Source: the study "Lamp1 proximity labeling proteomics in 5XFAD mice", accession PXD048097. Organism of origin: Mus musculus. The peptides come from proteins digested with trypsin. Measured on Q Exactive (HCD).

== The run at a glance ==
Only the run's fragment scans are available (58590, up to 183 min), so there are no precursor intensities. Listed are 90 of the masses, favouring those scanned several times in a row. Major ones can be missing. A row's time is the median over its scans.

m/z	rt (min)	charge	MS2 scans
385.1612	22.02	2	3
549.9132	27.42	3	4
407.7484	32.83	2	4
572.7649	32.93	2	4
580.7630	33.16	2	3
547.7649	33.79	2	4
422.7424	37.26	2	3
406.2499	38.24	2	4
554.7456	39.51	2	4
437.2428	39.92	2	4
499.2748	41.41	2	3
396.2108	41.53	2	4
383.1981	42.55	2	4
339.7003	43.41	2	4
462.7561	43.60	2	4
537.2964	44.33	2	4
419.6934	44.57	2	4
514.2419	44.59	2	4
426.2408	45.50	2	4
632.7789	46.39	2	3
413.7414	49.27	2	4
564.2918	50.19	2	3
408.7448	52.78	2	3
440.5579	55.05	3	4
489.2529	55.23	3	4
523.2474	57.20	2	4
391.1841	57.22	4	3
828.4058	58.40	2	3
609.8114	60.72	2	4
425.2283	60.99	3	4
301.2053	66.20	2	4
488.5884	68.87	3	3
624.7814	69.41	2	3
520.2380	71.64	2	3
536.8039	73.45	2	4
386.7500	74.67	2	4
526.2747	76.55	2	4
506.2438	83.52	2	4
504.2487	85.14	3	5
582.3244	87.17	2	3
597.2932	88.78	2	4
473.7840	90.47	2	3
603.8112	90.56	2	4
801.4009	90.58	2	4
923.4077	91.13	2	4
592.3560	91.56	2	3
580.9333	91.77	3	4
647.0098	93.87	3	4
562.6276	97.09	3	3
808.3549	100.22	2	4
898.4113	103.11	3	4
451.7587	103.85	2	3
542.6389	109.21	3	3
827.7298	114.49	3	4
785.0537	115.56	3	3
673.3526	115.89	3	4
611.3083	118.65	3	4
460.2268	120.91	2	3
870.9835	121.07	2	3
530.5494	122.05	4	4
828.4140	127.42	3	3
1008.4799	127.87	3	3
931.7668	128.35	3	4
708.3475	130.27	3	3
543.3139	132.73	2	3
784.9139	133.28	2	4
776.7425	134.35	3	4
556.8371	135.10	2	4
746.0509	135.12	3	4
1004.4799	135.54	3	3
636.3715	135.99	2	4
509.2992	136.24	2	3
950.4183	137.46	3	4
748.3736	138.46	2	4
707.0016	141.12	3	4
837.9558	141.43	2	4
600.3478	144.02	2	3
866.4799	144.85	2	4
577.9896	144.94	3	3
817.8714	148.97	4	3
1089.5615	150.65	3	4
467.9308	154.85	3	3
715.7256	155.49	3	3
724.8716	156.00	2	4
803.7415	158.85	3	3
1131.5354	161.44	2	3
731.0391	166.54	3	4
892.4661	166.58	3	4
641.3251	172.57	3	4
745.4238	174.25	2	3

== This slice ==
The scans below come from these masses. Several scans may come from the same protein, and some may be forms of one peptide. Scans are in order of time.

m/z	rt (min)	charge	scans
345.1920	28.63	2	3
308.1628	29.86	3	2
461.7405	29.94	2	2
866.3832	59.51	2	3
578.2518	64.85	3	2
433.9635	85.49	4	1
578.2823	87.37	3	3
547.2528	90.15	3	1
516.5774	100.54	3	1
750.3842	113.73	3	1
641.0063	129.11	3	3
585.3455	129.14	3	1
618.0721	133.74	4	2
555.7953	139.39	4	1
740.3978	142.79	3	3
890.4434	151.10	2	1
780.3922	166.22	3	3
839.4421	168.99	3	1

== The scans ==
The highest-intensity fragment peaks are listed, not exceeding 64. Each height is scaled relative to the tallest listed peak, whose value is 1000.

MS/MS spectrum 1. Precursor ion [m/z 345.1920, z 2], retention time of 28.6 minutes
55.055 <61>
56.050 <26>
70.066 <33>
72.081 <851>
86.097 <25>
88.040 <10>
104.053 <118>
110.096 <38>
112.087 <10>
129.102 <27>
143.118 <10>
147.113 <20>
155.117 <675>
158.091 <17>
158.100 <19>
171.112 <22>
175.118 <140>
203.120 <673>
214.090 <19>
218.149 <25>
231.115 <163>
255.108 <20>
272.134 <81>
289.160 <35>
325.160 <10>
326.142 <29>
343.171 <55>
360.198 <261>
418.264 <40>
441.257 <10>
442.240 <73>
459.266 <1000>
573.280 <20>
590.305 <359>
Candidate: VMVAGGR
Confidence: confident, 99%
Competing matches: -
From: Flotillin-1 (Flot1, O08917)
Matched peaks:
55.055 <61> = ?
56.050 <26> = ?
70.066 <33> = ?
72.081 <851> = imm(V)
86.097 <25> = ?
88.040 <10> = ?
104.053 <118> = imm(M)
110.096 <38> = ?
112.087 <10> = imm(R-NH3)
129.102 <27> = ?
143.118 <10> = VA-CO internal
147.113 <20> = ?
155.117 <675> = ?
158.091 <17> = y1-NH3
158.100 <19> = ?
171.112 <22> = VA internal
175.118 <140> = y1
203.120 <673> = a2
214.090 <19> = ?
218.149 <25> = ?
231.115 <163> = b2
255.108 <20> = ?
272.134 <81> = y3-NH3
289.160 <35> = y3
325.160 <10> = ?
326.142 <29> = ?
343.171 <55> = y4-NH3
360.198 <261> = y4
418.264 <40> = ?
441.257 <10> = ?
442.240 <73> = y5-NH3
459.266 <1000> = y5
573.280 <20> = y6-NH3
590.305 <359> = y6

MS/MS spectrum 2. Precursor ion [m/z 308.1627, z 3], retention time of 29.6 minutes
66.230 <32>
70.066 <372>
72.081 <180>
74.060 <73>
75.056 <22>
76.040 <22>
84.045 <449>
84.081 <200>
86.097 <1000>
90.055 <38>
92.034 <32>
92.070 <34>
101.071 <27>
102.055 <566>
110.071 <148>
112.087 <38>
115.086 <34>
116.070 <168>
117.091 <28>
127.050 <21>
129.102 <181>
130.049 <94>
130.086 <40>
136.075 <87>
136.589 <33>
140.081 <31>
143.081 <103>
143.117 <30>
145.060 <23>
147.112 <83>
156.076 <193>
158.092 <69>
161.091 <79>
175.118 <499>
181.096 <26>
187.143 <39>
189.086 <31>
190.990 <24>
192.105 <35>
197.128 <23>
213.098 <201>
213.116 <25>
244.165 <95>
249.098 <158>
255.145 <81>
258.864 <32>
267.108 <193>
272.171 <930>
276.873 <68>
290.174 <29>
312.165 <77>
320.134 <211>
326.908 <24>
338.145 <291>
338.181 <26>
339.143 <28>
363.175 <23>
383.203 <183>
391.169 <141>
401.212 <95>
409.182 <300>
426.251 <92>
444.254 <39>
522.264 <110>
Candidate: EHAALEPR
Confidence: confident, 99%
Competing matches: -
From: Aconitate hydratase, mitochondrial (Aco2, Q99KI0)
Matched peaks:
66.230 <32> = ?
70.066 <372> = imm(P)
72.081 <180> = ?
74.060 <73> = ?
75.056 <22> = ?
76.040 <22> = ?
84.045 <449> = imm(E-H2O)
84.081 <200> = ?
86.097 <1000> = imm(L/I)
90.055 <38> = ?
92.034 <32> = ?
92.070 <34> = ?
101.071 <27> = ?
102.055 <566> = a1
110.071 <148> = imm(H)
112.087 <38> = imm(R-NH3)
115.086 <34> = AA-CO internal
116.070 <168> = ?
117.091 <28> = ?
127.050 <21> = ?
129.102 <181> = ?
130.049 <94> = ?
130.086 <40> = ?
136.075 <87> = ?
136.589 <33> = y2++
140.081 <31> = ?
143.081 <103> = AA internal
143.117 <30> = ?
145.060 <23> = ?
147.112 <83> = ?
156.076 <193> = ?
158.092 <69> = y1-NH3
161.091 <79> = ?
175.118 <499> = y1
181.096 <26> = ?
187.143 <39> = ?
189.086 <31> = ?
190.990 <24> = ?
192.105 <35> = y3-H2O++
197.128 <23> = ?
213.098 <201> = ?
213.116 <25> = ?
244.165 <95> = ?
249.098 <158> = b2-H2O
255.145 <81> = y2-NH3
258.864 <32> = ?
267.108 <193> = b2
272.171 <930> = y2
276.873 <68> = ?
290.174 <29> = ?
312.165 <77> = ?
320.134 <211> = b3-H2O
326.908 <24> = ?
338.145 <291> = b3
338.181 <26> = ?
339.143 <28> = ?
363.175 <23> = ?
383.203 <183> = y3-H2O
391.169 <141> = b4-H2O
401.212 <95> = y3
409.182 <300> = b4
426.251 <92> = ?
444.254 <39> = ?
522.264 <110> = b5

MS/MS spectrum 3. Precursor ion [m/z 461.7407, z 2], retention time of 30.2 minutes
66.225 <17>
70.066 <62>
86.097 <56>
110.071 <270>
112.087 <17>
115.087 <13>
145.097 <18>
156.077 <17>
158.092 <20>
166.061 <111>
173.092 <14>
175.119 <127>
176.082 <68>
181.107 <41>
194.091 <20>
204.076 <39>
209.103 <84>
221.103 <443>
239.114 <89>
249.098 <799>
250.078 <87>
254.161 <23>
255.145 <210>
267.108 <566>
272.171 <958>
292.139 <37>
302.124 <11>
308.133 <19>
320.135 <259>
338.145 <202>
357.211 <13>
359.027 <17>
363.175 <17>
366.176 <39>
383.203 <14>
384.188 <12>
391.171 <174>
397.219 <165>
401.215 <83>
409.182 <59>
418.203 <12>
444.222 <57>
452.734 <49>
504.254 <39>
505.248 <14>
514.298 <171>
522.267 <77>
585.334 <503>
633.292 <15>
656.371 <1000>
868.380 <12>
The same neutral mass as scan 2, at another charge. Shared peaks include that scan's b2, b3, b4, b5, y1, y2 and y3.
Candidate: EHAALEPR
Confidence: confident, 99%
Competing matches: -
From: Aconitate hydratase, mitochondrial (Aco2, Q99KI0)
Matched peaks:
66.225 <17> = ?
70.066 <62> = imm(P)
86.097 <56> = imm(L/I)
110.071 <270> = imm(H)
112.087 <17> = imm(R-NH3)
115.087 <13> = ?
145.097 <18> = ?
156.077 <17> = ?
158.092 <20> = y1-NH3
166.061 <111> = ?
173.092 <14> = ?
175.119 <127> = y1
176.082 <68> = ?
181.107 <41> = HA-CO internal
194.091 <20> = ?
204.076 <39> = ?
209.103 <84> = HA internal
221.103 <443> = ?
239.114 <89> = a2
249.098 <799> = b2-H2O
250.078 <87> = ?
254.161 <23> = y2-H2O
255.145 <210> = y2-NH3
267.108 <566> = b2
272.171 <958> = y2
292.139 <37> = ?
302.124 <11> = ?
308.133 <19> = ?
320.135 <259> = b3-H2O
338.145 <202> = b3
357.211 <13> = ?
359.027 <17> = ?
363.175 <17> = ?
366.176 <39> = ?
383.203 <14> = y3-H2O
384.188 <12> = y3-NH3
391.171 <174> = b4-H2O
397.219 <165> = y7++
401.215 <83> = y3
409.182 <59> = b4
418.203 <12> = ?
444.222 <57> = ?
452.734 <49> = precursor-H2O++
504.254 <39> = b5-H2O
505.248 <14> = ?
514.298 <171> = y4
522.267 <77> = b5
585.334 <503> = y5
633.292 <15> = b6-H2O
656.371 <1000> = y6
868.380 <12> = ?

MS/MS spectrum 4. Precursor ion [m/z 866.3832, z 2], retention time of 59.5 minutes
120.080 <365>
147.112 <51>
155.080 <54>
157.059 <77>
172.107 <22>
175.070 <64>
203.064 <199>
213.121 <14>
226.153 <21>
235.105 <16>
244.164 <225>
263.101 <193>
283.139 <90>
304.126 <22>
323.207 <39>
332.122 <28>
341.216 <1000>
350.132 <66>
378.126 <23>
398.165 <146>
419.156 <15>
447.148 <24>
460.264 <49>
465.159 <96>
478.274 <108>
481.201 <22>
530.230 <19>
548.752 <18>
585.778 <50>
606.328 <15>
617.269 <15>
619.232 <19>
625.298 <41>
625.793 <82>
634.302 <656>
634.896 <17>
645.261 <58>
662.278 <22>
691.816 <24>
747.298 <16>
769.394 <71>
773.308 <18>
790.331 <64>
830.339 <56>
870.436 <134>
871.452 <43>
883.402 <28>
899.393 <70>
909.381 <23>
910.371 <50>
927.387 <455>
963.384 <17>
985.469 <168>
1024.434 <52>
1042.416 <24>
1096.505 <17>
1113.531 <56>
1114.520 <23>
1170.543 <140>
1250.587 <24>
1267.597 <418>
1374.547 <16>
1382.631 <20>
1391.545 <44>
Candidate: SDFDPGQDTYQHPPK
Confidence: confident, 99%
Competing matches: -
From: Aconitate hydratase, mitochondrial (Aco2, Q99KI0)
Matched peaks:
120.080 <365> = imm(F)
147.112 <51> = y1
155.080 <54> = PG internal
157.059 <77> = ?
172.107 <22> = ?
175.070 <64> = a2
203.064 <199> = b2
213.121 <14> = ?
226.153 <21> = y2-H2O
235.105 <16> = DF-CO internal
244.164 <225> = y2
263.101 <193> = DF internal
283.139 <90> = PGQ internal
304.126 <22> = ?
323.207 <39> = y3-H2O
332.122 <28> = b3-H2O
341.216 <1000> = y3
350.132 <66> = b3
378.126 <23> = DFD internal
398.165 <146> = DPGQ internal
419.156 <15> = ?
447.148 <24> = b4-H2O
460.264 <49> = y4-H2O
465.159 <96> = b4
478.274 <108> = y4
481.201 <22> = ?
530.230 <19> = TYQH internal
548.752 <18> = y9-NH3++
585.778 <50> = y10++
606.328 <15> = y5
617.269 <15> = ?
619.232 <19> = b6
625.298 <41> = y11-H2O++
625.793 <82> = y11-NH3++
634.302 <656> = y11++
634.896 <17> = ?
645.261 <58> = ?
662.278 <22> = PGQDTY internal
691.816 <24> = y12++
747.298 <16> = b7
769.394 <71> = y6
773.308 <18> = ?
790.331 <64> = ?
830.339 <56> = ?
870.436 <134> = y7
871.452 <43> = ?
883.402 <28> = ?
899.393 <70> = ?
909.381 <23> = ?
910.371 <50> = ?
927.387 <455> = ?
963.384 <17> = ?
985.469 <168> = y8
1024.434 <52> = ?
1042.416 <24> = ?
1096.505 <17> = y9-NH3
1113.531 <56> = y9
1114.520 <23> = ?
1170.543 <140> = y10
1250.587 <24> = ?
1267.597 <418> = y11
1374.547 <16> = ?
1382.631 <20> = y12
1391.545 <44> = b12

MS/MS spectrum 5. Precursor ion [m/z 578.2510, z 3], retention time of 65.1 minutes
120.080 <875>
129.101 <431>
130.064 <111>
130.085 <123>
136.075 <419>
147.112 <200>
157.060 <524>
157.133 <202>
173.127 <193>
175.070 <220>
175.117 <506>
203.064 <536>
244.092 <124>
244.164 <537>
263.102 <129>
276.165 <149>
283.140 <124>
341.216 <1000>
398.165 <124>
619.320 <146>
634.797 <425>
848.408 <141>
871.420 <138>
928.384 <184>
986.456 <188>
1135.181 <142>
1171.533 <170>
Compared with scan 4, the neutral mass is about 0.98 Da heavier. Recurring here: that scan's b2, y1, y2 and y3. Moved by the same mass, divided by the ion's charge: that scan's y7 to 871.420, y8 to 986.456, y10 to 1171.533, y11++ to 634.797.
Candidate: SDFDPGQDTYQ[Deamidated]HPPK
Confidence: probable, 95%
Competing matches: -
From: Aconitate hydratase, mitochondrial (Aco2, Q99KI0)
Matched peaks:
120.080 <875> = imm(F)
129.101 <431> = y1-H2O
130.064 <111> = ?
130.085 <123> = y1-NH3
136.075 <419> = imm(Y)
147.112 <200> = y1
157.060 <524> = ?
157.133 <202> = ?
173.127 <193> = ?
175.070 <220> = a2
175.117 <506> = ?
203.064 <536> = b2
244.092 <124> = QD internal
244.164 <537> = y2
263.102 <129> = DF internal
276.165 <149> = ?
283.140 <124> = PGQ internal
341.216 <1000> = y3
398.165 <124> = DPGQ internal
619.320 <146> = ?
634.797 <425> = y11++
848.408 <141> = ?
871.420 <138> = y7
928.384 <184> = ?
986.456 <188> = y8
1135.181 <142> = ?
1171.533 <170> = y10

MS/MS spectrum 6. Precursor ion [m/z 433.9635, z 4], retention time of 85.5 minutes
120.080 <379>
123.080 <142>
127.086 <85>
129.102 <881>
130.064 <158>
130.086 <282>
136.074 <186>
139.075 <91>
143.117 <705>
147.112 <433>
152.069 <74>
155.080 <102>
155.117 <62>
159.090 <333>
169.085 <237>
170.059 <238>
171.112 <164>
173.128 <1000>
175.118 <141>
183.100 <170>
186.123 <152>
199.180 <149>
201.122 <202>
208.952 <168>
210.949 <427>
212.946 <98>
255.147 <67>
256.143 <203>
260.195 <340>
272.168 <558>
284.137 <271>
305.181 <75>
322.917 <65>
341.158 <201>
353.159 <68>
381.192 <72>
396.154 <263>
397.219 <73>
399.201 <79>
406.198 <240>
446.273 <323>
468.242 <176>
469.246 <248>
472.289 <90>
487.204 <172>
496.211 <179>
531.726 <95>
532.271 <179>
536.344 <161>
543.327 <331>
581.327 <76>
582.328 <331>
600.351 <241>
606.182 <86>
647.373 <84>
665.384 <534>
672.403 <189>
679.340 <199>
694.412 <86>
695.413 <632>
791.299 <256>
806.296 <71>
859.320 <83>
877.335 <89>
Candidate: GKC[Trioxidation]TTDHISAAGPWLK
Confidence: probable, 85%
Competing matches: -
From: Aconitate hydratase, mitochondrial (Aco2, Q99KI0)
Matched peaks:
120.080 <379> = ?
123.080 <142> = ?
127.086 <85> = ?
129.102 <881> = y1-H2O
130.064 <158> = ?
130.086 <282> = y1-NH3
136.074 <186> = ?
139.075 <91> = ?
143.117 <705> = ?
147.112 <433> = y1
152.069 <74> = ?
155.080 <102> = ?
155.117 <62> = ?
159.090 <333> = imm(W)
169.085 <237> = ?
170.059 <238> = ?
171.112 <164> = ?
173.128 <1000> = ?
175.118 <141> = ?
183.100 <170> = ?
186.123 <152> = b2
199.180 <149> = ?
201.122 <202> = ?
208.952 <168> = ?
210.949 <427> = ?
212.946 <98> = ?
255.147 <67> = ?
256.143 <203> = ?
260.195 <340> = y2
272.168 <558> = y4++
284.137 <271> = ?
305.181 <75> = ?
322.917 <65> = ?
341.158 <201> = GPW internal
353.159 <68> = ?
381.192 <72> = ?
396.154 <263> = b7++
397.219 <73> = PWL internal
399.201 <79> = ?
406.198 <240> = ?
446.273 <323> = y3
468.242 <176> = ?
469.246 <248> = ?
472.289 <90> = ?
487.204 <172> = b9-H2O++
496.211 <179> = b9++
531.726 <95> = b10++
532.271 <179> = ?
536.344 <161> = ?
543.327 <331> = y4
581.327 <76> = ?
582.328 <331> = ?
600.351 <241> = y5
606.182 <86> = ?
647.373 <84> = ?
665.384 <534> = ?
672.403 <189> = ?
679.340 <199> = ?
694.412 <86> = ?
695.413 <632> = ?
791.299 <256> = b7
806.296 <71> = ?
859.320 <83> = ?
877.335 <89> = ?

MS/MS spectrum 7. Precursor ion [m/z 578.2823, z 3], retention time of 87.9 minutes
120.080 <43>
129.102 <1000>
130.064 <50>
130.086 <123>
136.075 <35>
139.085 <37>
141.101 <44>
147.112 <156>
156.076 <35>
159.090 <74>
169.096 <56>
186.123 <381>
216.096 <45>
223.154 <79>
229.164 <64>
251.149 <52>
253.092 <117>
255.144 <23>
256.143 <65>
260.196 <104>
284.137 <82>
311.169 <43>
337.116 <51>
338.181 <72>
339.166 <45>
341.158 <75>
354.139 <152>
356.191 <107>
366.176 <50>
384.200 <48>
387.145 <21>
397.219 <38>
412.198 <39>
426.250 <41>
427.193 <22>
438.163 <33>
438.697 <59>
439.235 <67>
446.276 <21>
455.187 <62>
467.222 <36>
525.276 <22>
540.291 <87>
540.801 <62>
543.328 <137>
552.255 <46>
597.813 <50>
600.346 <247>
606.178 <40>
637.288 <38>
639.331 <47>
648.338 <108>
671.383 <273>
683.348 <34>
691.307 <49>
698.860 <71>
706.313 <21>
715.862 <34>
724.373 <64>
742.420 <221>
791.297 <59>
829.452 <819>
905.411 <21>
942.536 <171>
Same neutral mass as scan 6, in a different charge state, but 2 min later. The peaks in common include scan 6's b2, b7, y1, y2, y3, y4 and y5.
Candidate: GKC[Trioxidation]TTDHISAAGPWLK
Confidence: probable, 90%
Competing matches: -
From: Aconitate hydratase, mitochondrial (Aco2, Q99KI0)
Matched peaks:
120.080 <43> = ?
129.102 <1000> = y1-H2O
130.064 <50> = ?
130.086 <123> = y1-NH3
136.075 <35> = ?
139.085 <37> = ?
141.101 <44> = ?
147.112 <156> = y1
156.076 <35> = ?
159.090 <74> = imm(W)
169.096 <56> = b2-NH3
186.123 <381> = b2
216.096 <45> = ?
223.154 <79> = HI-CO internal
229.164 <64> = ?
251.149 <52> = HI internal
253.092 <117> = DH internal
255.144 <23> = ?
256.143 <65> = PW-CO internal
260.196 <104> = y2
284.137 <82> = PW internal
311.169 <43> = ?
337.116 <51> = b3
338.181 <72> = HIS internal
339.166 <45> = ?
341.158 <75> = GPW internal
354.139 <152> = TDH internal
356.191 <107> = ?
366.176 <50> = DHI internal
384.200 <48> = ?
387.145 <21> = b7-H2O++
397.219 <38> = PWL internal
412.198 <39> = AGPW internal
426.250 <41> = ?
427.193 <22> = ?
438.163 <33> = b4
438.697 <59> = ?
439.235 <67> = ?
446.276 <21> = y3
455.187 <62> = TTDH internal
467.222 <36> = TDHI internal
525.276 <22> = ?
540.291 <87> = ?
540.801 <62> = ?
543.328 <137> = y4
552.255 <46> = ?
597.813 <50> = y11++
600.346 <247> = y5
606.178 <40> = ?
637.288 <38> = ?
639.331 <47> = y12-H2O++
648.338 <108> = y12++
671.383 <273> = y6
683.348 <34> = ?
691.307 <49> = ?
698.860 <71> = y13++
706.313 <21> = ?
715.862 <34> = ?
724.373 <64> = ?
742.420 <221> = y7
791.297 <59> = b7
829.452 <819> = y8
905.411 <21> = ?
942.536 <171> = y9

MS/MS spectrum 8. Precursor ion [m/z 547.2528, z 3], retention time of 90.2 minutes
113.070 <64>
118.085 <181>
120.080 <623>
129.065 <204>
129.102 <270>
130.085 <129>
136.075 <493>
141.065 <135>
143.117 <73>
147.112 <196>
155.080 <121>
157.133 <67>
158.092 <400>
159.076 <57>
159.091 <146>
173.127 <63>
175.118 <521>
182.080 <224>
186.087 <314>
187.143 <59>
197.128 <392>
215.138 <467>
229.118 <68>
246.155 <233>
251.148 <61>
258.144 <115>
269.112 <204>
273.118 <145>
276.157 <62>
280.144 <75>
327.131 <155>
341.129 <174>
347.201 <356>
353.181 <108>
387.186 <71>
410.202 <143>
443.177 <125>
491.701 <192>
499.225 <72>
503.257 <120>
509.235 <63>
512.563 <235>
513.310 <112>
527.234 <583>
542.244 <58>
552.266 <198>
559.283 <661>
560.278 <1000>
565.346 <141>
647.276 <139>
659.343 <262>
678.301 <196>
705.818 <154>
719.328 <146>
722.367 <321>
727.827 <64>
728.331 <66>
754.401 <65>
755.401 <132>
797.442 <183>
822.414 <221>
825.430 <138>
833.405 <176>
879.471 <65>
Candidate: NAVTQEFGPVPDTAR with a potassium ion in place of a proton (+37.956 Da); the site is not settled
Confidence: probable, 90%
Competing matches: -
From: Aconitate hydratase, mitochondrial (Aco2, Q99KI0)
Matched peaks:
113.070 <64> = ?
118.085 <181> = ?
120.080 <623> = imm(F)
129.065 <204> = ?
129.102 <270> = ?
130.085 <129> = ?
136.075 <493> = ?
141.065 <135> = ?
143.117 <73> = ?
147.112 <196> = ?
155.080 <121> = ?
157.133 <67> = ?
158.092 <400> = a2
159.076 <57> = ?
159.091 <146> = ?
173.127 <63> = ?
175.118 <521> = y1
182.080 <224> = ?
186.087 <314> = b2
187.143 <59> = ?
197.128 <392> = ?
215.138 <467> = ?
229.118 <68> = ?
246.155 <233> = y2
251.148 <61> = ?
258.144 <115> = ?
269.112 <204> = ?
273.118 <145> = ?
276.157 <62> = ?
280.144 <75> = y5++
327.131 <155> = ?
341.129 <174> = ?
347.201 <356> = y3
353.181 <108> = ?
387.186 <71> = ?
410.202 <143> = ?
443.177 <125> = ?
491.701 <192> = ?
499.225 <72> = ?
503.257 <120> = ?
509.235 <63> = y14+++
512.563 <235> = ?
513.310 <112> = ?
527.234 <583> = ?
542.244 <58> = ?
552.266 <198> = ?
559.283 <661> = y5
560.278 <1000> = ?
565.346 <141> = ?
647.276 <139> = ?
659.343 <262> = ?
678.301 <196> = y12++
705.818 <154> = ?
719.328 <146> = y13-NH3++
722.367 <321> = ?
727.827 <64> = y13++
728.331 <66> = y13++ M+1
754.401 <65> = ?
755.401 <132> = y7
797.442 <183> = ?
822.414 <221> = ?
825.430 <138> = ?
833.405 <176> = ?
879.471 <65> = ?

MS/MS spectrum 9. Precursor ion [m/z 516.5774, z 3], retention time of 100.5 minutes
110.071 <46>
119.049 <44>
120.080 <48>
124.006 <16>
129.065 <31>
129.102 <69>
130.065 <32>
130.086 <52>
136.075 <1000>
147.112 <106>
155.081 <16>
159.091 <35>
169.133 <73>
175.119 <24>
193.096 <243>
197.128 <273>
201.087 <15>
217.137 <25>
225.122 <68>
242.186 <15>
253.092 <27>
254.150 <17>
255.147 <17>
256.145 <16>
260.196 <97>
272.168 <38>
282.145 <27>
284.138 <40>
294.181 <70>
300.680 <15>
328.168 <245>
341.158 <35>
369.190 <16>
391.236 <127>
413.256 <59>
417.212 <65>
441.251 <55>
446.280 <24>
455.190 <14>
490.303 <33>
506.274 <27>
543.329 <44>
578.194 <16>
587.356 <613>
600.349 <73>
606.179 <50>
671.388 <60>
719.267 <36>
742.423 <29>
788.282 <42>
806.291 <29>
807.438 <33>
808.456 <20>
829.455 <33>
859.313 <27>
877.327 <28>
Against scan 6, this peptide measures about 185.11 Da lighter. Shared peaks include that scan's y1, y2, y3, y4, y4++ and y5. Shifted by that mass: that scan's b7 to 606.179 (b5 here).
Candidate: C[Trioxidation]TTDHISAAGPWLK
Confidence: likely, 80%
Competing matches: -
From: Aconitate hydratase, mitochondrial (Aco2, Q99KI0), if the peptide is right
Matched peaks:
110.071 <46> = imm(H)
119.049 <44> = ?
120.080 <48> = ?
124.006 <16> = a1
129.065 <31> = ?
129.102 <69> = y1-H2O
130.065 <32> = ?
130.086 <52> = y1-NH3
136.075 <1000> = ?
147.112 <106> = y1
155.081 <16> = ?
159.091 <35> = imm(W)
169.133 <73> = ?
175.119 <24> = ?
193.096 <243> = ?
197.128 <273> = ?
201.087 <15> = ?
217.137 <25> = ?
225.122 <68> = ?
242.186 <15> = y2-H2O
253.092 <27> = ?
254.150 <17> = ?
255.147 <17> = ?
256.145 <16> = ?
260.196 <97> = y2
272.168 <38> = y4++
282.145 <27> = ?
284.138 <40> = ?
294.181 <70> = ?
300.680 <15> = y5++
328.168 <245> = ?
341.158 <35> = ?
369.190 <16> = ?
391.236 <127> = ?
413.256 <59> = ?
417.212 <65> = ?
441.251 <55> = ?
446.280 <24> = y3
455.190 <14> = ?
490.303 <33> = ?
506.274 <27> = ?
543.329 <44> = y4
578.194 <16> = ?
587.356 <613> = ?
600.349 <73> = y5
606.179 <50> = b5
671.388 <60> = y6
719.267 <36> = b6
742.423 <29> = y7
788.282 <42> = b7-H2O
806.291 <29> = b7
807.438 <33> = ?
808.456 <20> = ?
829.455 <33> = y8
859.313 <27> = b8-H2O
877.327 <28> = b8

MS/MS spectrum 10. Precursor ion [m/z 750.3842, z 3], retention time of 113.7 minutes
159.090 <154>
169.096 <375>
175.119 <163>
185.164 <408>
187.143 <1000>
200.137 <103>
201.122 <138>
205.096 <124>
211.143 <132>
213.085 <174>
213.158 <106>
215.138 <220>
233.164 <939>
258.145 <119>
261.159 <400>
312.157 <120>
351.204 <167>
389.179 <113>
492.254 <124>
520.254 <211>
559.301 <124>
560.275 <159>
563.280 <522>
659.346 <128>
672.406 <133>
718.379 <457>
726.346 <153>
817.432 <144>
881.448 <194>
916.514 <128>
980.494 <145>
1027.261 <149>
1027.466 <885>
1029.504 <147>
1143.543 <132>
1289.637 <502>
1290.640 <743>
Candidate: unknown

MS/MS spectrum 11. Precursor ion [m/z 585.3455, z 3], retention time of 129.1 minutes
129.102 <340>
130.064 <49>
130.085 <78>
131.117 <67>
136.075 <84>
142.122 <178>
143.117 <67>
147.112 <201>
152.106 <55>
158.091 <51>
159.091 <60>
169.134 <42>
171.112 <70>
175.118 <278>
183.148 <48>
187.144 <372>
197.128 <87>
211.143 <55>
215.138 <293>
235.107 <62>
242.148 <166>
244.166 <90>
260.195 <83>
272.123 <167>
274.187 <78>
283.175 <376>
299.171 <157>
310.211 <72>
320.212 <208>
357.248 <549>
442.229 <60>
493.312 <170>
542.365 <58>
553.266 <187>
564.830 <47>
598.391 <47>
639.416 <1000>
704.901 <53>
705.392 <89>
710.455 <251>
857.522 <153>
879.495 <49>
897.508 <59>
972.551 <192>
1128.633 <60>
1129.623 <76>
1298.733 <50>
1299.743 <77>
Candidate: LTIQGLK[Formyl]DFAPGKPLK
Confidence: probable, 90%
Competing matches: -
From: Aconitate hydratase, mitochondrial (Aco2, Q99KI0)
Matched peaks:
129.102 <340> = y1-H2O
130.064 <49> = ?
130.085 <78> = y1-NH3
131.117 <67> = ?
136.075 <84> = ?
142.122 <178> = ?
143.117 <67> = GL-CO internal
147.112 <201> = y1
152.106 <55> = ?
158.091 <51> = ?
159.091 <60> = ?
169.134 <42> = ?
171.112 <70> = GL internal
175.118 <278> = ?
183.148 <48> = PL-CO internal
187.144 <372> = a2
197.128 <87> = b2-H2O
211.143 <55> = PL internal
215.138 <293> = b2
235.107 <62> = ?
242.148 <166> = IQ internal
244.166 <90> = ?
260.195 <83> = y2
272.123 <167> = K[Formyl]D internal
274.187 <78> = ?
283.175 <376> = PGK internal
299.171 <157> = IQG internal
310.211 <72> = b3-H2O
320.212 <208> = y6++
357.248 <549> = y3
442.229 <60> = GLK[Formyl]D internal
493.312 <170> = PGKPL internal
542.365 <58> = y5
553.266 <187> = ?
564.830 <47> = y10++
598.391 <47> = ?
639.416 <1000> = y6
704.901 <53> = y13-H2O++
705.392 <89> = y13-NH3++
710.455 <251> = y7
857.522 <153> = y8
879.495 <49> = b8-H2O
897.508 <59> = b8
972.551 <192> = y9
1128.633 <60> = y10
1129.623 <76> = ?
1298.733 <50> = y12
1299.743 <77> = y12 M+1

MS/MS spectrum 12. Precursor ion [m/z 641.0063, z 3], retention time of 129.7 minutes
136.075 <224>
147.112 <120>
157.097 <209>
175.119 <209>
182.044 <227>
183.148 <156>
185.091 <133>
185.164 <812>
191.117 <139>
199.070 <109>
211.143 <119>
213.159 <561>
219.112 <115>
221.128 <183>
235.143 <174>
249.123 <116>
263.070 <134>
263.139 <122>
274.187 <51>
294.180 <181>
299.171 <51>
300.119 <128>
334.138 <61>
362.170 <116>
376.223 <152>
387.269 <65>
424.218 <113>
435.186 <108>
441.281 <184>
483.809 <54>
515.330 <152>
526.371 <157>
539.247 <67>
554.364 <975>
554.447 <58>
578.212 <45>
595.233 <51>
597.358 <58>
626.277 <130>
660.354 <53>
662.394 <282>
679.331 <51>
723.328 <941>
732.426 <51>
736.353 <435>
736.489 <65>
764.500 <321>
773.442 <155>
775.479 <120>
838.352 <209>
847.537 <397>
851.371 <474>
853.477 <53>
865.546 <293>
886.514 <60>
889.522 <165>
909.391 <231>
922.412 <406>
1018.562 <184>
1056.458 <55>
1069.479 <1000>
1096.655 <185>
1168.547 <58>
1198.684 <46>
Candidate: K[Methyl]QGLLPLTFADPSDYNK
Confidence: probable, 85%
Competing matches: -
From: Aconitate hydratase, mitochondrial (Aco2, Q99KI0)
Matched peaks:
136.075 <224> = imm(Y)
147.112 <120> = y1
157.097 <209> = ?
175.119 <209> = ?
182.044 <227> = ?
183.148 <156> = ?
185.091 <133> = ?
185.164 <812> = ?
191.117 <139> = ?
199.070 <109> = ?
211.143 <119> = ?
213.159 <561> = ?
219.112 <115> = ?
221.128 <183> = ?
235.143 <174> = ?
249.123 <116> = ?
263.070 <134> = ?
263.139 <122> = ?
274.187 <51> = ?
294.180 <181> = ?
299.171 <51> = QGL internal
300.119 <128> = DPS internal
334.138 <61> = FAD internal
362.170 <116> = y6++
376.223 <152> = ?
387.269 <65> = ?
424.218 <113> = y3
435.186 <108> = TFAD internal
441.281 <184> = b4
483.809 <54> = ?
515.330 <152> = ?
526.371 <157> = a5
539.247 <67> = y4
554.364 <975> = b5
554.447 <58> = ?
578.212 <45> = ?
595.233 <51> = ?
597.358 <58> = ?
626.277 <130> = y5
660.354 <53> = ?
662.394 <282> = ?
679.331 <51> = ?
723.328 <941> = y6
732.426 <51> = ?
736.353 <435> = ?
736.489 <65> = ?
764.500 <321> = b7
773.442 <155> = ?
775.479 <120> = ?
838.352 <209> = y7
847.537 <397> = b8-H2O
851.371 <474> = ?
853.477 <53> = ?
865.546 <293> = b8
886.514 <60> = ?
889.522 <165> = ?
909.391 <231> = y8
922.412 <406> = ?
1018.562 <184> = ?
1056.458 <55> = y9
1069.479 <1000> = ?
1096.655 <185> = ?
1168.547 <58> = ?
1198.684 <46> = b11

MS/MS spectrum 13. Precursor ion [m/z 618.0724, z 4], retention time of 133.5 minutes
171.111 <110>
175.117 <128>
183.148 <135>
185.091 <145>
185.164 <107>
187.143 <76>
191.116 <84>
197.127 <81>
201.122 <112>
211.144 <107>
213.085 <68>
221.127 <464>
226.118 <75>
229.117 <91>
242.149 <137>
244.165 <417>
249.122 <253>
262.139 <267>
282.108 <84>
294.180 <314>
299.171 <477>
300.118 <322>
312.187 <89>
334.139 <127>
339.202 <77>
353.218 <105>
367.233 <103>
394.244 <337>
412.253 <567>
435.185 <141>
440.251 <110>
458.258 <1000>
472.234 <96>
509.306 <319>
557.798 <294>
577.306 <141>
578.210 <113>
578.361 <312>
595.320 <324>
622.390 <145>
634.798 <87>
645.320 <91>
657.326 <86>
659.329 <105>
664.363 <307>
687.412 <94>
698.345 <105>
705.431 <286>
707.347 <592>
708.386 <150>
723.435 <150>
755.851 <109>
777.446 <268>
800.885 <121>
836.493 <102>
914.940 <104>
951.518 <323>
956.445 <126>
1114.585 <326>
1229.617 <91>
Candidate: QGLLPLTFADPSDYN[Deamidated]KIHPVDK
Confidence: confident, 98%
Competing matches: -
From: Aconitate hydratase, mitochondrial (Aco2, Q99KI0)
Matched peaks:
171.111 <110> = GL internal
175.117 <128> = ?
183.148 <135> = LP-CO internal
185.091 <145> = PS internal
185.164 <107> = ?
187.143 <76> = ?
191.116 <84> = ?
197.127 <81> = PV internal
201.122 <112> = ?
211.144 <107> = LP internal
213.085 <68> = DP internal
221.127 <464> = TF-CO internal
226.118 <75> = ?
229.117 <91> = ?
242.149 <137> = ?
244.165 <417> = ?
249.122 <253> = TF internal
262.139 <267> = y2
282.108 <84> = DPS-H2O internal
294.180 <314> = ?
299.171 <477> = b3
300.118 <322> = DPS internal
312.187 <89> = ?
334.139 <127> = FAD internal
339.202 <77> = ?
353.218 <105> = ?
367.233 <103> = ?
394.244 <337> = b4-H2O
412.253 <567> = b4
435.185 <141> = TFAD internal
440.251 <110> = y4-H2O
458.258 <1000> = y4
472.234 <96> = ?
509.306 <319> = b5
557.798 <294> = y9++
577.306 <141> = y5-H2O
578.210 <113> = PSDYN[Deamidated] internal
578.361 <312> = ?
595.320 <324> = y5
622.390 <145> = b6
634.798 <87> = ?
645.320 <91> = PLTFAD internal
657.326 <86> = ?
659.329 <105> = ?
664.363 <307> = ?
687.412 <94> = ?
698.345 <105> = y12-H2O++
705.431 <286> = b7-H2O
707.347 <592> = y12++
708.386 <150> = ?
723.435 <150> = b7
755.851 <109> = y13-H2O++
777.446 <268> = ?
800.885 <121> = ?
836.493 <102> = y7
914.940 <104> = ?
951.518 <323> = y8
956.445 <126> = ?
1114.585 <326> = y9
1229.617 <91> = y10

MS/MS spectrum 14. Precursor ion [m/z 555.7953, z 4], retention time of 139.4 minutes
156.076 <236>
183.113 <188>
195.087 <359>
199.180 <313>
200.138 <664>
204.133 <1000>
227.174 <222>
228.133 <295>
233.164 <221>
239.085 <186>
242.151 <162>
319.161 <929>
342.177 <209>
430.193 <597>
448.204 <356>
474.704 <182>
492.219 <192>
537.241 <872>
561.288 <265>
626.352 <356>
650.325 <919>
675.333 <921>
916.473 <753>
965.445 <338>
Candidate: GHLDNISNNLLIGAINIEN[Deamidated]GK
Confidence: confident, 99%
Competing matches: -
From: Aconitate hydratase, mitochondrial (Aco2, Q99KI0)
Matched peaks:
156.076 <236> = ?
183.113 <188> = ?
195.087 <359> = b2
199.180 <313> = LL-CO internal
200.138 <664> = NI-CO internal
204.133 <1000> = y2
227.174 <222> = LL internal
228.133 <295> = NI internal
233.164 <221> = ?
239.085 <186> = ?
242.151 <162> = IGA internal
319.161 <929> = y3
342.177 <209> = NNL internal
430.193 <597> = y4-H2O
448.204 <356> = y4
474.704 <182> = ?
492.219 <192> = ?
537.241 <872> = b5
561.288 <265> = y5
626.352 <356> = ?
650.325 <919> = b6
675.333 <921> = y6
916.473 <753> = y9
965.445 <338> = b9

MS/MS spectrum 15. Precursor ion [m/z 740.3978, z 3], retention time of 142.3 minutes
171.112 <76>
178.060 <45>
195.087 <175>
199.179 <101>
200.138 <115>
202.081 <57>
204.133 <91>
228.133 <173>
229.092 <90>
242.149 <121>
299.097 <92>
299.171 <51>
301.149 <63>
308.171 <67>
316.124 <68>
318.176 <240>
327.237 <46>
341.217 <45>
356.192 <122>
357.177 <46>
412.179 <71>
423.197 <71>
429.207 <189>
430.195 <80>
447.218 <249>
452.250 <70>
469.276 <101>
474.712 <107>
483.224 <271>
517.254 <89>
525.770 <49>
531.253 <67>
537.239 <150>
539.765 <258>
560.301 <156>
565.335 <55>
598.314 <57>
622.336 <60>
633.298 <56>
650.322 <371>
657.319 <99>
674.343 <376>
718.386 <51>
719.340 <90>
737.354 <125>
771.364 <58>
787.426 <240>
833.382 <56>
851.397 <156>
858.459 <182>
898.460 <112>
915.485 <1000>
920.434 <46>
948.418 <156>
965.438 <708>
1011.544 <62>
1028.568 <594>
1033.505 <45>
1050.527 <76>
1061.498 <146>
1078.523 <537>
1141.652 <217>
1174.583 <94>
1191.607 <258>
Relative to scan 14, the neutral mass is about 0.98 Da lighter. The peaks in common include scan 14's b2, b5, b6, b9 and y2. Moved by the same mass: that scan's y3 to 318.176, y4 to 447.218, y5 to 560.301, y6 to 674.343, y9 to 915.485.
Candidate: GHLDNISNNLLIGAINIENGK
Confidence: confident, 99%
Competing matches: -
From: Aconitate hydratase, mitochondrial (Aco2, Q99KI0)
Matched peaks:
171.112 <76> = IG internal
178.060 <45> = ?
195.087 <175> = b2
199.179 <101> = ?
200.138 <115> = NI-CO internal
202.081 <57> = SN internal
204.133 <91> = y2
228.133 <173> = NI internal
229.092 <90> = NN internal
242.149 <121> = IGA internal
299.097 <92> = ?
299.171 <51> = AIN internal
301.149 <63> = y3-NH3
308.171 <67> = b3
316.124 <68> = SNN internal
318.176 <240> = y3
327.237 <46> = ?
341.217 <45> = NLL internal
356.192 <122> = GAIN internal
357.177 <46> = NIE internal
412.179 <71> = ?
423.197 <71> = b4
429.207 <189> = y4-H2O
430.195 <80> = y4-NH3
447.218 <249> = y4
452.250 <70> = ?
469.276 <101> = ?
474.712 <107> = b9-NH3++
483.224 <271> = b9++
517.254 <89> = ?
525.770 <49> = ?
531.253 <67> = b10-NH3++
537.239 <150> = b5
539.765 <258> = b10++
560.301 <156> = y5
565.335 <55> = ?
598.314 <57> = ?
622.336 <60> = ?
633.298 <56> = b6-NH3
650.322 <371> = b6
657.319 <99> = y6-NH3
674.343 <376> = y6
718.386 <51> = ?
719.340 <90> = b7-H2O
737.354 <125> = b7
771.364 <58> = ?
787.426 <240> = y7
833.382 <56> = b8-H2O
851.397 <156> = b8
858.459 <182> = y8
898.460 <112> = y9-NH3
915.485 <1000> = y9
920.434 <46> = ?
948.418 <156> = b9-NH3
965.438 <708> = b9
1011.544 <62> = y10-NH3
1028.568 <594> = y10
1033.505 <45> = ?
1050.527 <76> = a10
1061.498 <146> = b10-NH3
1078.523 <537> = b10
1141.652 <217> = y11
1174.583 <94> = b11-NH3
1191.607 <258> = b11

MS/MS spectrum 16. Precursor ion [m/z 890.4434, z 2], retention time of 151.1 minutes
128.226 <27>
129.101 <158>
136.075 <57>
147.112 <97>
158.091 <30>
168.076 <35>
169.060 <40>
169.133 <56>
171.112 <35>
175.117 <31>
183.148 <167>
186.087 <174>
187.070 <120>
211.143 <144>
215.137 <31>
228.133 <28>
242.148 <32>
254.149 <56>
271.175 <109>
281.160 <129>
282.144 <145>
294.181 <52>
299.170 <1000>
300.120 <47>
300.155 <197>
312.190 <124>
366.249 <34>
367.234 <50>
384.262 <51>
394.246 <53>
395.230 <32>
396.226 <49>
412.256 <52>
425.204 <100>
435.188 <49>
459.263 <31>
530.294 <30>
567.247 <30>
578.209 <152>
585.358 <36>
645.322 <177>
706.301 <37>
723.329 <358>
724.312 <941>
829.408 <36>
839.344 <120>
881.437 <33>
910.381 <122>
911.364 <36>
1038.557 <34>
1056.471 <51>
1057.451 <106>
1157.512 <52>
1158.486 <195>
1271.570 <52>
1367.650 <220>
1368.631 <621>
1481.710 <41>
Compared with scan 13, this peptide measures about 689.39 Da lighter. Recurring here: that scan's b3 and b4. Shifted by that mass: scan 13's y9 to 425.204 (y3 here).
Candidate: QGLLPLTFADPSDYN[Deamidated]K
Confidence: confident, 98%
Competing matches: -
From: Aconitate hydratase, mitochondrial (Aco2, Q99KI0)
Matched peaks:
128.226 <27> = ?
129.101 <158> = y1-H2O
136.075 <57> = imm(Y)
147.112 <97> = y1
158.091 <30> = a2
168.076 <35> = b2-H2O
169.060 <40> = b2-NH3
169.133 <56> = ?
171.112 <35> = GL internal
175.117 <31> = ?
183.148 <167> = LP-CO internal
186.087 <174> = b2
187.070 <120> = AD internal
211.143 <144> = LP internal
215.137 <31> = LT internal
228.133 <28> = ?
242.148 <32> = ?
254.149 <56> = ?
271.175 <109> = a3
281.160 <129> = b3-H2O
282.144 <145> = b3-NH3
294.181 <52> = PLT-H2O internal
299.170 <1000> = b3
300.120 <47> = DPS internal
300.155 <197> = ?
312.190 <124> = PLT internal
366.249 <34> = ?
367.234 <50> = ?
384.262 <51> = a4
394.246 <53> = b4-H2O
395.230 <32> = b4-NH3
396.226 <49> = ?
412.256 <52> = b4
425.204 <100> = y3
435.188 <49> = TFAD internal
459.263 <31> = ?
530.294 <30> = PLTFA internal
567.247 <30> = ?
578.209 <152> = PSDYN[Deamidated] internal
585.358 <36> = ?
645.322 <177> = PLTFAD internal
706.301 <37> = y6-H2O
723.329 <358> = ?
724.312 <941> = y6
829.408 <36> = ?
839.344 <120> = y7
881.437 <33> = precursor-H2O++
910.381 <122> = y8
911.364 <36> = ?
1038.557 <34> = b10-H2O
1056.471 <51> = ?
1057.451 <106> = y9
1157.512 <52> = ?
1158.486 <195> = y10
1271.570 <52> = y11
1367.650 <220> = ?
1368.631 <621> = y12
1481.710 <41> = y13

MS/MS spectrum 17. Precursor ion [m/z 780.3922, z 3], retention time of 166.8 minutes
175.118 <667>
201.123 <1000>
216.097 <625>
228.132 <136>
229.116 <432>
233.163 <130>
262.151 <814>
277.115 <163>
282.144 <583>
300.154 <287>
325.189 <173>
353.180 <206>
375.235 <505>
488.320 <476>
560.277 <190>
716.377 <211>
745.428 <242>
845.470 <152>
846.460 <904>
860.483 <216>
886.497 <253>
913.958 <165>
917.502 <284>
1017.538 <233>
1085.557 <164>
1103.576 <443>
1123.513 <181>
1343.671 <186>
Candidate: EVAAFAQFGSDLDAATQ[Deamidated]QLLSR
Confidence: possible, 50%
Competing matches: EVAAFAQFGSDLDAATQQ[Deamidated]LLSR (possible, 50%)
From: ATP synthase F(1) complex subunit alpha, mitochondrial (Atp5f1a, Q03265)
Matched peaks (best match):
175.118 <667> = y1
201.123 <1000> = a2
216.097 <625> = ?
228.132 <136> = ?
229.116 <432> = b2
233.163 <130> = ?
262.151 <814> = y2
277.115 <163> = ?
282.144 <583> = b3-H2O
300.154 <287> = b3
325.189 <173> = ?
353.180 <206> = b4-H2O
375.235 <505> = y3
488.320 <476> = y4
560.277 <190> = ?
716.377 <211> = ?
745.428 <242> = y6
845.470 <152> = ?
846.460 <904> = y7
860.483 <216> = ?
886.497 <253> = ?
913.958 <165> = ?
917.502 <284> = y8
1017.538 <233> = ?
1085.557 <164> = y10-H2O
1103.576 <443> = y10
1123.513 <181> = b11
1343.671 <186> = ?

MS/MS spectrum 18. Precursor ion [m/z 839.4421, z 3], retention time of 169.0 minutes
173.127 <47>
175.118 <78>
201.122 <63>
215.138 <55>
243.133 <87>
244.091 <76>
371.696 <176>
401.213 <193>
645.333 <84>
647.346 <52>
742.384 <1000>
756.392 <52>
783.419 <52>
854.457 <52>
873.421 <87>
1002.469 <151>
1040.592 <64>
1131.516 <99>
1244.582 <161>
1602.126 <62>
Candidate: LSTVASTDILATVLEEMPPFPER
Confidence: probable, 90%
Competing matches: -
From: AP-2 complex subunit alpha-2 (Ap2a2, P17427)
Matched peaks:
173.127 <47> = a2
175.118 <78> = y1
201.122 <63> = b2
215.138 <55> = LE-CO internal
243.133 <87> = LE internal
244.091 <76> = ?
371.696 <176> = y6++
401.213 <193> = y3
645.333 <84> = y5
647.346 <52> = ?
742.384 <1000> = y6
756.392 <52> = ?
783.419 <52> = ?
854.457 <52> = ?
873.421 <87> = y7
1002.469 <151> = y8
1040.592 <64> = ?
1131.516 <99> = y9
1244.582 <161> = y10
1602.126 <62> = ?

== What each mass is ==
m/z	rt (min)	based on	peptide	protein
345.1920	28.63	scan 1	VMVAGGR	Flot1
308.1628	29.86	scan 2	EHAALEPR	Aco2
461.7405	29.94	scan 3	EHAALEPR	Aco2
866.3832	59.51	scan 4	SDFDPGQDTYQHPPK	Aco2
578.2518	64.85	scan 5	SDFDPGQDTYQ[Deamidated]HPPK	Aco2
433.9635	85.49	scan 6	GKC[Trioxidation]TTDHISAAGPWLK	Aco2
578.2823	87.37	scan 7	GKC[Trioxidation]TTDHISAAGPWLK	Aco2
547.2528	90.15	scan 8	NAVTQEFGPVPDTAR with a potassium ion in place of a proton (+37.956 Da) (unlocalised)	Aco2
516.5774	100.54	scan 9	C[Trioxidation]TTDHISAAGPWLK (uncertain)	Aco2, if the peptide is right
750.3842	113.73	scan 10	no label	-
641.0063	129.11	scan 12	K[Methyl]QGLLPLTFADPSDYNK	Aco2
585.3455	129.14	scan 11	LTIQGLK[Formyl]DFAPGKPLK	Aco2
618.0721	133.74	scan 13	QGLLPLTFADPSDYN[Deamidated]KIHPVDK	Aco2
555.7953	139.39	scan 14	GHLDNISNNLLIGAINIEN[Deamidated]GK	Aco2
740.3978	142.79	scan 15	GHLDNISNNLLIGAINIENGK	Aco2
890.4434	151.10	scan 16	QGLLPLTFADPSDYN[Deamidated]K	Aco2
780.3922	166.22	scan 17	EVAAFAQFGSDLDAATQ[Deamidated]QLLSR (site uncertain)	Atp5f1a
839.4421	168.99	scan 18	LSTVASTDILATVLEEMPPFPER	Ap2a2

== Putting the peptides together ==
- Scans 2, 3, 4, 5, 6, 7, 8, 11, 12, 13, 14, 15 and 16: 9 peptides of Aconitate hydratase, mitochondrial (Aco2, Q99KI0). These scans cover residues 535-549, 590-605, 608-628, 634-648, 672-679 and 701-739 of its 780 residues. Scan 9 may belong here too.